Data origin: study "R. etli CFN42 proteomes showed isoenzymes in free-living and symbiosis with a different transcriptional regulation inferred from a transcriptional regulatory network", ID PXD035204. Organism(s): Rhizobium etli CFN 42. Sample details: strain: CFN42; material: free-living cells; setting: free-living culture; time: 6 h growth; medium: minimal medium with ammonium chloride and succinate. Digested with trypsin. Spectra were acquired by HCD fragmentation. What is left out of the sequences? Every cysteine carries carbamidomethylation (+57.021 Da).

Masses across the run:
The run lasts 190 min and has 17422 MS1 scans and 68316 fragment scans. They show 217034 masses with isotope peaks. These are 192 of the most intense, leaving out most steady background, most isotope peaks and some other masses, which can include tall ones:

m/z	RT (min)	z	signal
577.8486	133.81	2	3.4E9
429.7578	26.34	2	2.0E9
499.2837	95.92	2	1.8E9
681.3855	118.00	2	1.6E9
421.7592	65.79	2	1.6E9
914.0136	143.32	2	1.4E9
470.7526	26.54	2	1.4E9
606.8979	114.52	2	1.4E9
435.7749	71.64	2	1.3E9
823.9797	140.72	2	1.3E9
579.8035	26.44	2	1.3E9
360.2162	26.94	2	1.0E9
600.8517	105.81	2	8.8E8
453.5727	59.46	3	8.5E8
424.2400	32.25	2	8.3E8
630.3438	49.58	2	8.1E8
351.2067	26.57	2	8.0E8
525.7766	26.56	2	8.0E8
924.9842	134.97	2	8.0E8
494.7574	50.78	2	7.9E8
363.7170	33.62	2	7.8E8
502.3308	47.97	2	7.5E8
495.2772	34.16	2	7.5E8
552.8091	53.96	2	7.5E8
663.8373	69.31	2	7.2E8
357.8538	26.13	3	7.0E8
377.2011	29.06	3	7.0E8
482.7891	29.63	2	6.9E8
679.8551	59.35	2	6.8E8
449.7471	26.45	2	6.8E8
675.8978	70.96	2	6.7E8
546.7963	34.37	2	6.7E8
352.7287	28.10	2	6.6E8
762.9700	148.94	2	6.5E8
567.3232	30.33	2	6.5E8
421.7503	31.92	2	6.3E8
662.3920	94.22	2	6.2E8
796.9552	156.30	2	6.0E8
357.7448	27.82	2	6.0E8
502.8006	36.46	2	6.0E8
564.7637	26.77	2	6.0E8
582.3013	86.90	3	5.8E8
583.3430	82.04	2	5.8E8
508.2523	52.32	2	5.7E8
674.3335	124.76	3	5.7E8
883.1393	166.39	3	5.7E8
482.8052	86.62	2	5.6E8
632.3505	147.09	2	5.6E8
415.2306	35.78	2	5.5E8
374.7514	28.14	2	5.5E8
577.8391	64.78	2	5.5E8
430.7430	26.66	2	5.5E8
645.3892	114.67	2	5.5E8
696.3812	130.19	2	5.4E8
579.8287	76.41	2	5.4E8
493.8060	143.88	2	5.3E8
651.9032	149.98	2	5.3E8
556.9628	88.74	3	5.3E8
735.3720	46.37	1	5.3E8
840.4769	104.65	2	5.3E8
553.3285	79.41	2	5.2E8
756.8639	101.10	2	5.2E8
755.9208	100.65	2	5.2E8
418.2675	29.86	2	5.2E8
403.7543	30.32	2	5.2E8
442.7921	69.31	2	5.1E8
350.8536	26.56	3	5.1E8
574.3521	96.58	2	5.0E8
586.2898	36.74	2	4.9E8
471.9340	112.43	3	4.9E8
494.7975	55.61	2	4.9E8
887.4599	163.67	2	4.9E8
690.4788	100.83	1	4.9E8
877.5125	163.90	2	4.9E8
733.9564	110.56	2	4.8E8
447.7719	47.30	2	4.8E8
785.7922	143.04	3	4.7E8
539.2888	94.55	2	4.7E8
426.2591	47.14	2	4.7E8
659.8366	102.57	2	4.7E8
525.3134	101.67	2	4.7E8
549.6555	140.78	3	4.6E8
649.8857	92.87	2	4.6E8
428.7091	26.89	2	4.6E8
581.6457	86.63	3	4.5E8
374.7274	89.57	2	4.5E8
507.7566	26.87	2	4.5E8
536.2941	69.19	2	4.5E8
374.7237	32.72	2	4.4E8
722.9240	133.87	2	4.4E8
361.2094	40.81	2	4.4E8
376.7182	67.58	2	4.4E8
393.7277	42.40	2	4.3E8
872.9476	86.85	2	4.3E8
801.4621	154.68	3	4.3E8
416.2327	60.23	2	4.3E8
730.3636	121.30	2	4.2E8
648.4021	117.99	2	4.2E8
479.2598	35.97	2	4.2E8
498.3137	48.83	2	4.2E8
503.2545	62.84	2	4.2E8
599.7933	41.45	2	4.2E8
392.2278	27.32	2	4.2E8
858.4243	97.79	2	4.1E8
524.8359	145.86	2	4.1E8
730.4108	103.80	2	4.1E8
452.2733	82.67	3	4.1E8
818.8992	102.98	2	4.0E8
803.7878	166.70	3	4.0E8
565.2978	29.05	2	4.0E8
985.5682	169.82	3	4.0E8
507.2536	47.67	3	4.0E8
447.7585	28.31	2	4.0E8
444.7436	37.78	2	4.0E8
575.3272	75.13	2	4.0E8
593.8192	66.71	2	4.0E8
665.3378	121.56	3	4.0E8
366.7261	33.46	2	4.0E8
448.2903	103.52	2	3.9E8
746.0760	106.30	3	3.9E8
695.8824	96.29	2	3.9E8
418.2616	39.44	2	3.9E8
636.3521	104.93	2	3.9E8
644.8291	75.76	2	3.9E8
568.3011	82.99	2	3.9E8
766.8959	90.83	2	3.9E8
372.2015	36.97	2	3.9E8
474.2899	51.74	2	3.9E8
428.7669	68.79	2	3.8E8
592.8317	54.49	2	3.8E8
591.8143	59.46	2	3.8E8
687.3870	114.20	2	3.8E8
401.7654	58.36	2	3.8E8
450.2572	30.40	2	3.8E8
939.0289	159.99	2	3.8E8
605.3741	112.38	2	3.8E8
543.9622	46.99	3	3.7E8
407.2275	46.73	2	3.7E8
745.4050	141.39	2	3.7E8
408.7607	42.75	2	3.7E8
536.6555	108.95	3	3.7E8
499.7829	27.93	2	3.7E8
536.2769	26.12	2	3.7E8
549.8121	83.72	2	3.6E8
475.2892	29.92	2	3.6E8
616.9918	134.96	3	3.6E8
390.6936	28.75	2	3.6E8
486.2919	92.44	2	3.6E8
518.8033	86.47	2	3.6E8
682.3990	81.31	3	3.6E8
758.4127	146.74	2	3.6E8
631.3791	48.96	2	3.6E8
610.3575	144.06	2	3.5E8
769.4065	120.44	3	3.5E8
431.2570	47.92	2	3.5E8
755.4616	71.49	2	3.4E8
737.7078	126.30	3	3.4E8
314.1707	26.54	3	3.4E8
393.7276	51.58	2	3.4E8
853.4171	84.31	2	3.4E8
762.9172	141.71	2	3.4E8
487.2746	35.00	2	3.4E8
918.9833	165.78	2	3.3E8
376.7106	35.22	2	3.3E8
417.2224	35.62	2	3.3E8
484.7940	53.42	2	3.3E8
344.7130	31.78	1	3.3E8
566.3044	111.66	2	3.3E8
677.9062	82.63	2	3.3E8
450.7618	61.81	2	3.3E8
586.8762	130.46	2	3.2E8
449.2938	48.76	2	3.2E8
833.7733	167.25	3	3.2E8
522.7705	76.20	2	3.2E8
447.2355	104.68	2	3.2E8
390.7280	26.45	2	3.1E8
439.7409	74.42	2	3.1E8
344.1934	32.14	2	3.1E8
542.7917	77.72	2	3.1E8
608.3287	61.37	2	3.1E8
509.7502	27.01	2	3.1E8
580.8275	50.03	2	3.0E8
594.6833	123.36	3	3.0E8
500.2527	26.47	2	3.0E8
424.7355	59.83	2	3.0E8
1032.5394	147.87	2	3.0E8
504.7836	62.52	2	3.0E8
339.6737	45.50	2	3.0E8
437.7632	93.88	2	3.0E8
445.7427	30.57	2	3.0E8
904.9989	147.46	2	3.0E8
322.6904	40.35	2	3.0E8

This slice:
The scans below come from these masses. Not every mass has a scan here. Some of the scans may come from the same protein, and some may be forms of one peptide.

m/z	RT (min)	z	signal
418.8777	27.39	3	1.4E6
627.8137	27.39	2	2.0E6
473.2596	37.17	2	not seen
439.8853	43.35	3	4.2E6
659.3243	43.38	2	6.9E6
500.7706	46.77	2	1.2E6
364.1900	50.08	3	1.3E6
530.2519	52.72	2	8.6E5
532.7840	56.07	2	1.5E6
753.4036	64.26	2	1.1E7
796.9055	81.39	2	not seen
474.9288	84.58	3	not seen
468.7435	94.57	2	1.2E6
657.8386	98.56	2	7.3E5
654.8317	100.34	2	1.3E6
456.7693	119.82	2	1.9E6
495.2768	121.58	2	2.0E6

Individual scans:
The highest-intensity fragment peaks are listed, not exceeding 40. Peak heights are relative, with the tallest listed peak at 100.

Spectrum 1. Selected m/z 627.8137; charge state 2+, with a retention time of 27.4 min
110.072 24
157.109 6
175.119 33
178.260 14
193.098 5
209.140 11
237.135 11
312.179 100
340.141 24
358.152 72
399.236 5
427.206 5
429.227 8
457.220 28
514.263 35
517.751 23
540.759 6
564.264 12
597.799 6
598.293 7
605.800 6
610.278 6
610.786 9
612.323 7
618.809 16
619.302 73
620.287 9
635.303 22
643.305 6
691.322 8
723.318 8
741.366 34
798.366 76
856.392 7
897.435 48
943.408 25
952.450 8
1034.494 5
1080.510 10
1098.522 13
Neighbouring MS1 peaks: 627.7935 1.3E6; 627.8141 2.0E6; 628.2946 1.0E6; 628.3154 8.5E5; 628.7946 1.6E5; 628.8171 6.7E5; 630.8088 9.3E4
Likeliest peptide: RLEDEATHQR
Probability correct: 0.99
Other candidates: n/a
From: Methyl-accepting chemotaxis protein (mcpX1, Q2KD56)
Fragment matches: b7-NH3 = 798.366, prec-NH3(2+) = 619.302, b4 = 514.263, y6 = 741.366, y1 = 175.119, imm H = 110.072, prec-H2O(2+) = 618.809, y9 = 1098.522, b9 = 1080.510, b8 = 952.450, y5 = 612.323, y7 = 856.392, b9(2+) = 540.759, b5 = 643.305, y1-H2O = 157.109, b3 = 399.236
Looks chimeric with: GYHVYAHDHR [z=2] - y2 = 312.179, b3 = 358.152, y3 = 427.206, b4 = 457.220, y4 = 564.264, b5 = 620.287, y5 = 635.303, b6 = 691.322, y7 = 897.435, b8 = 943.408, y8 = 1034.494

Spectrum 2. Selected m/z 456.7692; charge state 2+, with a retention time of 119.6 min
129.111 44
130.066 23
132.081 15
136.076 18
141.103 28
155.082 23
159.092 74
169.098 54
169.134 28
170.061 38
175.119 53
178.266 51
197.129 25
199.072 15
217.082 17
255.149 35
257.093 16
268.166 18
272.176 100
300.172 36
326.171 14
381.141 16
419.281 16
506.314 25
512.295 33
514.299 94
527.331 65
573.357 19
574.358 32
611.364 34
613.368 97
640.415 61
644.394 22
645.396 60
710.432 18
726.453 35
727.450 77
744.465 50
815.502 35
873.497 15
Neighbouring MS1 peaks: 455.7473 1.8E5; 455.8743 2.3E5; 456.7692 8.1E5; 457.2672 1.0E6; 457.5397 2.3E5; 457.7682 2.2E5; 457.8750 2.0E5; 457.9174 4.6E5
Likeliest peptide: WIVPLER
Probability correct: 0.80
Other candidates: anything else (prob. 0.20)
From: Hypothetical conserved protein (RHE_PE00316, Q2K0V8), if the peptide is right
Fragment matches: a2 = 272.176, y5 = 613.368, y4 = 514.299, imm W = 159.092, y1 = 175.119, b2 = 300.172, y6 = 726.453

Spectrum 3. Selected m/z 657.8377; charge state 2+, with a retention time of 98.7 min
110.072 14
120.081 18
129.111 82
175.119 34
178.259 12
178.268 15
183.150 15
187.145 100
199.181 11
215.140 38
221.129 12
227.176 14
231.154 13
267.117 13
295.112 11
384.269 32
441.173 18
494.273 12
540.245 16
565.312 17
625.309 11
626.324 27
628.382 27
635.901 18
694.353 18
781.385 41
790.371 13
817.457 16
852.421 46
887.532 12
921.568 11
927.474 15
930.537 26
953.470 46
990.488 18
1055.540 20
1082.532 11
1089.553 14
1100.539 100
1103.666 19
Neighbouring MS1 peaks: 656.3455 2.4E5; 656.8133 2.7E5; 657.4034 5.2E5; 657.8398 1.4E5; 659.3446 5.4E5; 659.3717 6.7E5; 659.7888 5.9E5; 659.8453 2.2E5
Likeliest peptide: TIFTASEAGVYR
Probability correct: 0.99
Other candidates: n/a
From: Beta-D-glucoside glucohydrolase (RHE_PD00043, Q8KKX3)
Fragment matches: y10 = 1100.539, a2 = 187.145, y9 = 953.470, y8 = 852.421, y7 = 781.385, b2 = 215.140, y1 = 175.119, imm F = 120.081, y6 = 694.353, y5 = 565.312, y4 = 494.273, y10-H2O = 1082.532

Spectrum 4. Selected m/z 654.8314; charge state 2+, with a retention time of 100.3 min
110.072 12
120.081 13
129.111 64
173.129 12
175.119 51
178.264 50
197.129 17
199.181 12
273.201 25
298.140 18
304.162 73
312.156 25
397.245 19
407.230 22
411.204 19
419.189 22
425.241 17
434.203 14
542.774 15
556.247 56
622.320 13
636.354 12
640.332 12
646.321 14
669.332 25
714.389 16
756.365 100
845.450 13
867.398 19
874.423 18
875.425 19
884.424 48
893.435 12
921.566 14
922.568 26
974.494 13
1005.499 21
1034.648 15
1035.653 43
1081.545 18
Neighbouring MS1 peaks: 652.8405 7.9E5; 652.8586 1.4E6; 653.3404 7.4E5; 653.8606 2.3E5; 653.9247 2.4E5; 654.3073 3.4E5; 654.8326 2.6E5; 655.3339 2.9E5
Likeliest peptide: [Gln->pyro-Glu]-QISLQSIHDER
Probability correct: 0.99
Other candidates: n/a
From: Hypothetical conserved protein (RHE_PE00316, Q2K0V8)
Fragment matches: y6 = 756.365, y2 = 304.162, y4 = 556.247, y1 = 175.119, y7 = 884.424, y5 = 669.332, b3 = 312.156, b4-H2O = 407.230, y3 = 419.189, b9 = 1005.499, a4 = 397.245, y7-NH3 = 867.398, b4 = 425.241, a2 = 197.129, y9(2+) = 542.774, prec-NH3(2+) = 646.321, y7-NH3(2+) = 434.203, b6-H2O = 622.320, imm H = 110.072, b6 = 640.332

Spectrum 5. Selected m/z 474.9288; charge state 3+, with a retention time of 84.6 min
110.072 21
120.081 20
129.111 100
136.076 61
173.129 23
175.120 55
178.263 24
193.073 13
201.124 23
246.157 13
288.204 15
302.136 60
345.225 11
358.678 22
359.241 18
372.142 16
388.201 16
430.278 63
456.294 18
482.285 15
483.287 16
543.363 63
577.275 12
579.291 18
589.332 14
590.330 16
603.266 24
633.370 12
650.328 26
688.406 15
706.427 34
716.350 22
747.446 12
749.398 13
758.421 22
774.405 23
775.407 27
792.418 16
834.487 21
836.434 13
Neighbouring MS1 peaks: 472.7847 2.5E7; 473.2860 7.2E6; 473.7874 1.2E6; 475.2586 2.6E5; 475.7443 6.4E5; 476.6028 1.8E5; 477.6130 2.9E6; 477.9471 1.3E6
Likeliest peptide: HDHVNLYIAAIR selected as M+1
Probability correct: 0.99
Other candidates: n/a
From: Beta-D-glucoside glucohydrolase (RHE_PD00043, Q8KKX3)
Fragment matches: y5 = 543.363, y4 = 430.278, imm Y = 136.076, b5(2+) = 302.136, y1 = 175.120, y6 = 706.427, b5 = 603.266, b6(2+) = 358.678, b6 = 716.350, imm H = 110.072, y3 = 359.241, b3-H2O = 372.142, y2 = 288.204

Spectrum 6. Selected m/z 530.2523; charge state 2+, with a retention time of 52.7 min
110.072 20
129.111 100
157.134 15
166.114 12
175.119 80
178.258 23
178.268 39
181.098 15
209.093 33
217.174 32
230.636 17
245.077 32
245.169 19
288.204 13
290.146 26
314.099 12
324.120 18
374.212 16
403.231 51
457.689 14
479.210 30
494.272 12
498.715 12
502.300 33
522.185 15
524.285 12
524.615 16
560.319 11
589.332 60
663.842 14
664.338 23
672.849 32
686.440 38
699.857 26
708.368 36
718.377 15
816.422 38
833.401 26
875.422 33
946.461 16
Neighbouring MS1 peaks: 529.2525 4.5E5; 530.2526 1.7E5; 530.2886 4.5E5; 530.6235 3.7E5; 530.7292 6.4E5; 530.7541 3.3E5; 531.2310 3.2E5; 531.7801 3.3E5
Likeliest peptide: EPDESVIDR
Probability correct: 0.99
Other candidates: n/a
From: Methylcrotonoyl-CoA carboxylase biotinylated subunit protein (mccB, Q2K1B0)
Fragment matches: y1 = 175.119, y5 = 589.332, y3 = 403.231, b2-H2O = 209.093, y4 = 502.300, y7 = 833.401, y2 = 290.146, b3-H2O = 324.120, y6 = 718.377

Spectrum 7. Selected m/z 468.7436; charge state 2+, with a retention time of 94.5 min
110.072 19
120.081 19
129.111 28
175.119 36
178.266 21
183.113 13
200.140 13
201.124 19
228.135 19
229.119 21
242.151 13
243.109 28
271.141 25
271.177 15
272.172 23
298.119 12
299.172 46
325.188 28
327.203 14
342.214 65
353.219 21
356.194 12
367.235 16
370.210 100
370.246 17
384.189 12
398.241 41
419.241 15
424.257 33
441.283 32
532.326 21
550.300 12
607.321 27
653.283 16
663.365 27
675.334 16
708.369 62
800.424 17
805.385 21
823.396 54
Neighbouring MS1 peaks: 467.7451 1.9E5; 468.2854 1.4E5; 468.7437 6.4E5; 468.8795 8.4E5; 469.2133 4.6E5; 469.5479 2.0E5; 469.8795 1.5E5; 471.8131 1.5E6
Likeliest peptide: IDTGFLDR
Probability correct: 0.95
Other candidates: n/a
From: Methylcrotonoyl-CoA carboxylase biotinylated subunit protein (mccB, Q2K1B0)
Fragment matches: y6 = 708.369, y7 = 823.396, y1 = 175.119, y5 = 607.321, y7-H2O = 805.385, b2 = 229.119, a2 = 201.124, imm F = 120.081, y4 = 550.300

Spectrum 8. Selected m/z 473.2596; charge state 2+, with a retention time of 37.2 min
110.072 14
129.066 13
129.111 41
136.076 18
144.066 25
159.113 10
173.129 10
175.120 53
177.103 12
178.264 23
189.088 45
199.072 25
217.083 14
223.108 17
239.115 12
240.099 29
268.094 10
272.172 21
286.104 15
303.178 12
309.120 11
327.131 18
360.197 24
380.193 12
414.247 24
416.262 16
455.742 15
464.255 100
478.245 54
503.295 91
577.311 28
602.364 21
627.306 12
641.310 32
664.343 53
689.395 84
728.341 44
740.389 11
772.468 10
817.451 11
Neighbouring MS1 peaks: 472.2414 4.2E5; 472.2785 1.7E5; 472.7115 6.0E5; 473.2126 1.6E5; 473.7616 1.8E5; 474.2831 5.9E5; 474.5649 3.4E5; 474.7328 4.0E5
Likeliest peptide: QQSVSLQR
Probability correct: 0.99
Other candidates: n/a
From: Methyl-accepting chemotaxis protein (mcpX1, Q2KD56)
Fragment matches: prec-H2O(2+) = 464.255, y4 = 503.295, y6 = 689.395, y1 = 175.120, b2-NH3 = 240.099, y5 = 602.364, b3-NH3 = 327.131, y3 = 416.262, y2 = 303.178, b2-H2O = 239.115, y7 = 817.451

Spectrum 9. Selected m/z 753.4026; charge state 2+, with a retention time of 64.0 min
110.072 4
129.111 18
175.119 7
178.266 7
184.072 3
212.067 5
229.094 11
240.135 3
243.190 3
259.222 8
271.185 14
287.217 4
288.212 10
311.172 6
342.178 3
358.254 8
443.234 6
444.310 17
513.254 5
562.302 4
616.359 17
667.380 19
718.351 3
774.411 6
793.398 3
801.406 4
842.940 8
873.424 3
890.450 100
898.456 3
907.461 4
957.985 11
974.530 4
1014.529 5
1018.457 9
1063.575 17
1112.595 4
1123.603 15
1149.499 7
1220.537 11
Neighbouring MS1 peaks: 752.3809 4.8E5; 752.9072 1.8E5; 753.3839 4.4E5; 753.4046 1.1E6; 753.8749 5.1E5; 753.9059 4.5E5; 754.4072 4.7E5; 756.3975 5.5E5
Likeliest peptide: APAAAPSHFAAAPAVR selected as M+1
Probability correct: 0.35
Other candidates: anything else (prob. 0.65)
From: Methyl-accepting chemotaxis protein (mcpX1, Q2KD56), if the peptide is right
Fragment matches: y11 = 1123.603, y1 = 175.119, b4 = 311.172, imm H = 110.072, y11(2+) = 562.302, b3 = 240.135

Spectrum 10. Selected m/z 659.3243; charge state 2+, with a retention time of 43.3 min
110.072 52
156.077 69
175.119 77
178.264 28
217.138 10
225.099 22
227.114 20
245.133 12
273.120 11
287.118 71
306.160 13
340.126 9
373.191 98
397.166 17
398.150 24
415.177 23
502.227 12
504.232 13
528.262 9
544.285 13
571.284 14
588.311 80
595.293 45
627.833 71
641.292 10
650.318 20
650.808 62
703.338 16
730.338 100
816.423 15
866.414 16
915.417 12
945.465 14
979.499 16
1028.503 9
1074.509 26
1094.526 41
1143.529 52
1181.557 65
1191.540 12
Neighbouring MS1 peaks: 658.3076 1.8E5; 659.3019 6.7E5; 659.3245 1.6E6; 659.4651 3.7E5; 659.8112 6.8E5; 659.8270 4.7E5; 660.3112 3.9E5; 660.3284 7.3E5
Likeliest peptide: SREELDQGLDR
Probability correct: 0.99
Other candidates: n/a
From: L-serine dehydratase (sda, Q2K841)
Fragment matches: b6 = 730.338, y5 = 588.311, y1 = 175.119, prec-NH3(2+) = 650.808, b10 = 1143.529, y9 = 1074.509, b2-NH3 = 227.114, prec-H2O(2+) = 650.318, y6 = 703.338, y7 = 816.423, y8 = 945.465, y5-NH3 = 571.284, b4 = 502.227, b8 = 915.417, y2-NH3 = 273.120, b9 = 1028.503

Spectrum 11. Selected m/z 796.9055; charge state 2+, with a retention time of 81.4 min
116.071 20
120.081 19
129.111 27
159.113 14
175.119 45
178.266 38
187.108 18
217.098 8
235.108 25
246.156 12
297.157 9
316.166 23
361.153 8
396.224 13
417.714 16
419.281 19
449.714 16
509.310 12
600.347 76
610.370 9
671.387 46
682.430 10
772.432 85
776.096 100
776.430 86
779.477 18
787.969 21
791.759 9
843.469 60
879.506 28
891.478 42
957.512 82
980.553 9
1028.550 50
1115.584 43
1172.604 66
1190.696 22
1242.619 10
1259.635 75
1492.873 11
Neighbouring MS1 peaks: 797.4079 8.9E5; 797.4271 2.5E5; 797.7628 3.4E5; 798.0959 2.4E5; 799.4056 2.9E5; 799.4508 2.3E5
Likeliest peptide: FSVSGSANATAPASVAR
Probability correct: 0.99
Other candidates: n/a
From: Methyl-accepting chemotaxis protein (mcpX1, Q2KD56)
Fragment matches: y8 = 772.432, y10 = 957.512, y6 = 600.347, y14 = 1259.635, y13 = 1172.604, y9 = 843.469, y11 = 1028.550, y7 = 671.387, y1 = 175.119, y12 = 1115.584, b2 = 235.108, b3-H2O = 316.166, imm F = 120.081, int(SV) = 187.108, int(SV-CO) = 159.113, y2 = 246.156, y14-NH3 = 1242.619, b2-H2O = 217.098

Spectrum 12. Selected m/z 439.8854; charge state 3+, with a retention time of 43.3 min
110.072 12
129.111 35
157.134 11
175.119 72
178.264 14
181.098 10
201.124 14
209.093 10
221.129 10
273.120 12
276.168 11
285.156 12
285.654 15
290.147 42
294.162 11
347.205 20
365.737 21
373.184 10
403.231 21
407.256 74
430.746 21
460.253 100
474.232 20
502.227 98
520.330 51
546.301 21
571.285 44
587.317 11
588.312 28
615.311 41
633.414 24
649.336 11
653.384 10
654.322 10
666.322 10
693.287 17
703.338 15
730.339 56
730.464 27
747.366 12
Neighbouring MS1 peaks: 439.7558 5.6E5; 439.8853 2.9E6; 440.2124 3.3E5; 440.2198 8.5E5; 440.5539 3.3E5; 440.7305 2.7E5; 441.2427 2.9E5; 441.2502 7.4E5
The same neutral mass as scan 10, in a different charge state and at about the same time. The peaks in common include that scan's b4, b6, y1, y5 and y6.
Likeliest peptide: SREELDQGLDR
Probability correct: 0.99
Other candidates: n/a
From: L-serine dehydratase (sda, Q2K841)
Fragment matches: y4 = 460.253, b4 = 502.227, y1 = 175.119, b6 = 730.339, y5-NH3 = 571.285, y2 = 290.147, b5 = 615.311, y5 = 588.312, y3 = 403.231, a4 = 474.232, y5-H2O(2+) = 285.654, y6 = 703.338, y2-NH3 = 273.120, a5 = 587.317, b3 = 373.184

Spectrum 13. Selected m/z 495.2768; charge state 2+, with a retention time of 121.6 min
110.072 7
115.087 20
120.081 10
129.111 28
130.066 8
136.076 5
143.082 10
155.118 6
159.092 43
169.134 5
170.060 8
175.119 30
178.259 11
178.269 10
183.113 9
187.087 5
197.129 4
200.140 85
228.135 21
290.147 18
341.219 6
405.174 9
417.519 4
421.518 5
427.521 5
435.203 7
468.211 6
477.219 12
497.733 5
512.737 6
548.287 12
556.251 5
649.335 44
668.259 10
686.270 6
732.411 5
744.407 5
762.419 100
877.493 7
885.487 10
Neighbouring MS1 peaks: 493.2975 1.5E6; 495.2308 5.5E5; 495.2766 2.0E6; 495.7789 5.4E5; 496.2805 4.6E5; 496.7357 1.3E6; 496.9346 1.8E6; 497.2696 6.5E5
Likeliest peptide: NILTLMER
Probability correct: 0.99
Other candidates: n/a
From: Beta-D-glucoside glucohydrolase (RHE_PD00043, Q8KKX3)
Fragment matches: y6 = 762.419, a2 = 200.140, y5 = 649.335, y1 = 175.119, b2 = 228.135, y4 = 548.287, y3 = 435.203, b3 = 341.219, y6-H2O = 744.407

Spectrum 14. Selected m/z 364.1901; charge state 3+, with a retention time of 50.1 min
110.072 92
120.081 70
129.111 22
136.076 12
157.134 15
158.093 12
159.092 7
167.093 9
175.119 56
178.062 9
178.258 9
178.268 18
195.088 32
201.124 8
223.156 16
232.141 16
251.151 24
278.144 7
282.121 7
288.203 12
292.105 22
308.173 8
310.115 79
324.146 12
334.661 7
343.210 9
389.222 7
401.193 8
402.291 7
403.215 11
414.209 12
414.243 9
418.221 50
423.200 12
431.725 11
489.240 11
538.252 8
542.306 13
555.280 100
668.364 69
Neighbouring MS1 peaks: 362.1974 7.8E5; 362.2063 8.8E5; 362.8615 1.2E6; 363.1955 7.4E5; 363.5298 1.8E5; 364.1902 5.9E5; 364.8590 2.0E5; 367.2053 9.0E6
Likeliest peptide: IDGHLHWGR
Probability correct: 0.99
Other candidates: n/a
From: Methylcrotonoyl-CoA carboxylase biotinylated subunit protein (mccB, Q2K1B0)
Fragment matches: y4 = 555.280, imm H = 110.072, int(DGH) = 310.115, y5 = 668.364, y1 = 175.119, y3 = 418.221, int(GH) = 195.088, int(HL) = 251.151, y2 = 232.141, int(HL-CO) = 223.156, b4 = 423.200, int(HW) = 324.146, y1-NH3 = 158.093, y8(2+) = 489.240, y6(2+) = 403.215, y7(2+) = 431.725, int(GH-CO) = 167.093, a2 = 201.124, int(GHL) = 308.173, y4-NH3 = 538.252, y3-NH3 = 401.193, imm W = 159.092, y4(2+) = 278.144

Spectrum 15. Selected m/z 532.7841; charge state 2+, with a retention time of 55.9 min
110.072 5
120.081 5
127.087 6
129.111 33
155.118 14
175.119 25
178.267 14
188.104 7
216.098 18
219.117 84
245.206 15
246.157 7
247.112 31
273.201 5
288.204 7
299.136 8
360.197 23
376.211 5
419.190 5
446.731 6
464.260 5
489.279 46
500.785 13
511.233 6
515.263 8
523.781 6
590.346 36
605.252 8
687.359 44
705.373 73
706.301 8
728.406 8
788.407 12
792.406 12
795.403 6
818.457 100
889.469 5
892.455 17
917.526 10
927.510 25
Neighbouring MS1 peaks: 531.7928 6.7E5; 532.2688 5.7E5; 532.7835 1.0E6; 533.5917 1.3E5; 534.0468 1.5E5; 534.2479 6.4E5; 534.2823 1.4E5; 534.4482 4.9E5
Likeliest peptide: unknown

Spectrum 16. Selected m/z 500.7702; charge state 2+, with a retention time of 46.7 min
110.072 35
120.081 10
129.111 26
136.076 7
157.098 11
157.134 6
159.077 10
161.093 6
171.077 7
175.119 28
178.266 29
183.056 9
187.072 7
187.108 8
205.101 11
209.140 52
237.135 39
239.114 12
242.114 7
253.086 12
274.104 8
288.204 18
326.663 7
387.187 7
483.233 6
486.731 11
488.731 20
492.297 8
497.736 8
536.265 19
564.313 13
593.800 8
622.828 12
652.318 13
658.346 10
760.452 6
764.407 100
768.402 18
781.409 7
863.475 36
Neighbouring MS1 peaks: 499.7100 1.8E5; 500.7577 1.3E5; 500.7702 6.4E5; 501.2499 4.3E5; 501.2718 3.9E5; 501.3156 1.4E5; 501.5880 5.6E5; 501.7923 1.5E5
Likeliest peptide: unknown

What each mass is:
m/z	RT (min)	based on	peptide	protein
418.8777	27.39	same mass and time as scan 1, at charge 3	RLEDEATHQR	mcpX1
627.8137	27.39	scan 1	RLEDEATHQR	mcpX1
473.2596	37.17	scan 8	QQSVSLQR	mcpX1
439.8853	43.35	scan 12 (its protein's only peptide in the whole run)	SREELDQGLDR	sda (rests on one peptide)
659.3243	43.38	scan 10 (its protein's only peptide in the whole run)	SREELDQGLDR	sda (rests on one peptide)
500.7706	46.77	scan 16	unknown	-
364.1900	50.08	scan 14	IDGHLHWGR	mccB
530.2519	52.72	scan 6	EPDESVIDR	mccB
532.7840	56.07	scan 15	unknown	-
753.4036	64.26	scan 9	APAAAPSHFAAAPAVR selected as M+1 (only a guess)	mcpX1, if the peptide is right
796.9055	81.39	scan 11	FSVSGSANATAPASVAR	mcpX1
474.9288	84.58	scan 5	HDHVNLYIAAIR selected as M+1	Beta-D-glucoside glucohydrolase (Q8KKX3)
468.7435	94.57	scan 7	IDTGFLDR	mccB
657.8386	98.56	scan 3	TIFTASEAGVYR	Beta-D-glucoside glucohydrolase (Q8KKX3)
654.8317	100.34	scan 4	[Gln->pyro-Glu]-QISLQSIHDER	Hypothetical conserved protein (Q2K0V8)
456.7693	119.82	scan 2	WIVPLER (uncertain)	Hypothetical conserved protein (Q2K0V8), if the peptide is right
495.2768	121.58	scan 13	NILTLMER	Beta-D-glucoside glucohydrolase (Q8KKX3)

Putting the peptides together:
- Scans 1, 8 and 11: 3 peptides of Methyl-accepting chemotaxis protein (mcpX1, Q2KD56). These scans cover residues 396-405, 420-427 and 723-739 of its 784 residues. Scan 9 may belong here too.
- Scans 3, 5 and 13: 3 peptides of Beta-D-glucoside glucohydrolase (RHE_PD00043, Q8KKX3). These scans cover residues 274-281, 437-448 and 508-519 of its 814 residues.
- Scans 6, 7 and 14: 3 peptides of Methylcrotonoyl-CoA carboxylase biotinylated subunit protein (mccB, Q2K1B0). These scans cover residues 438-445, 454-462 and 496-504 of its 620 residues.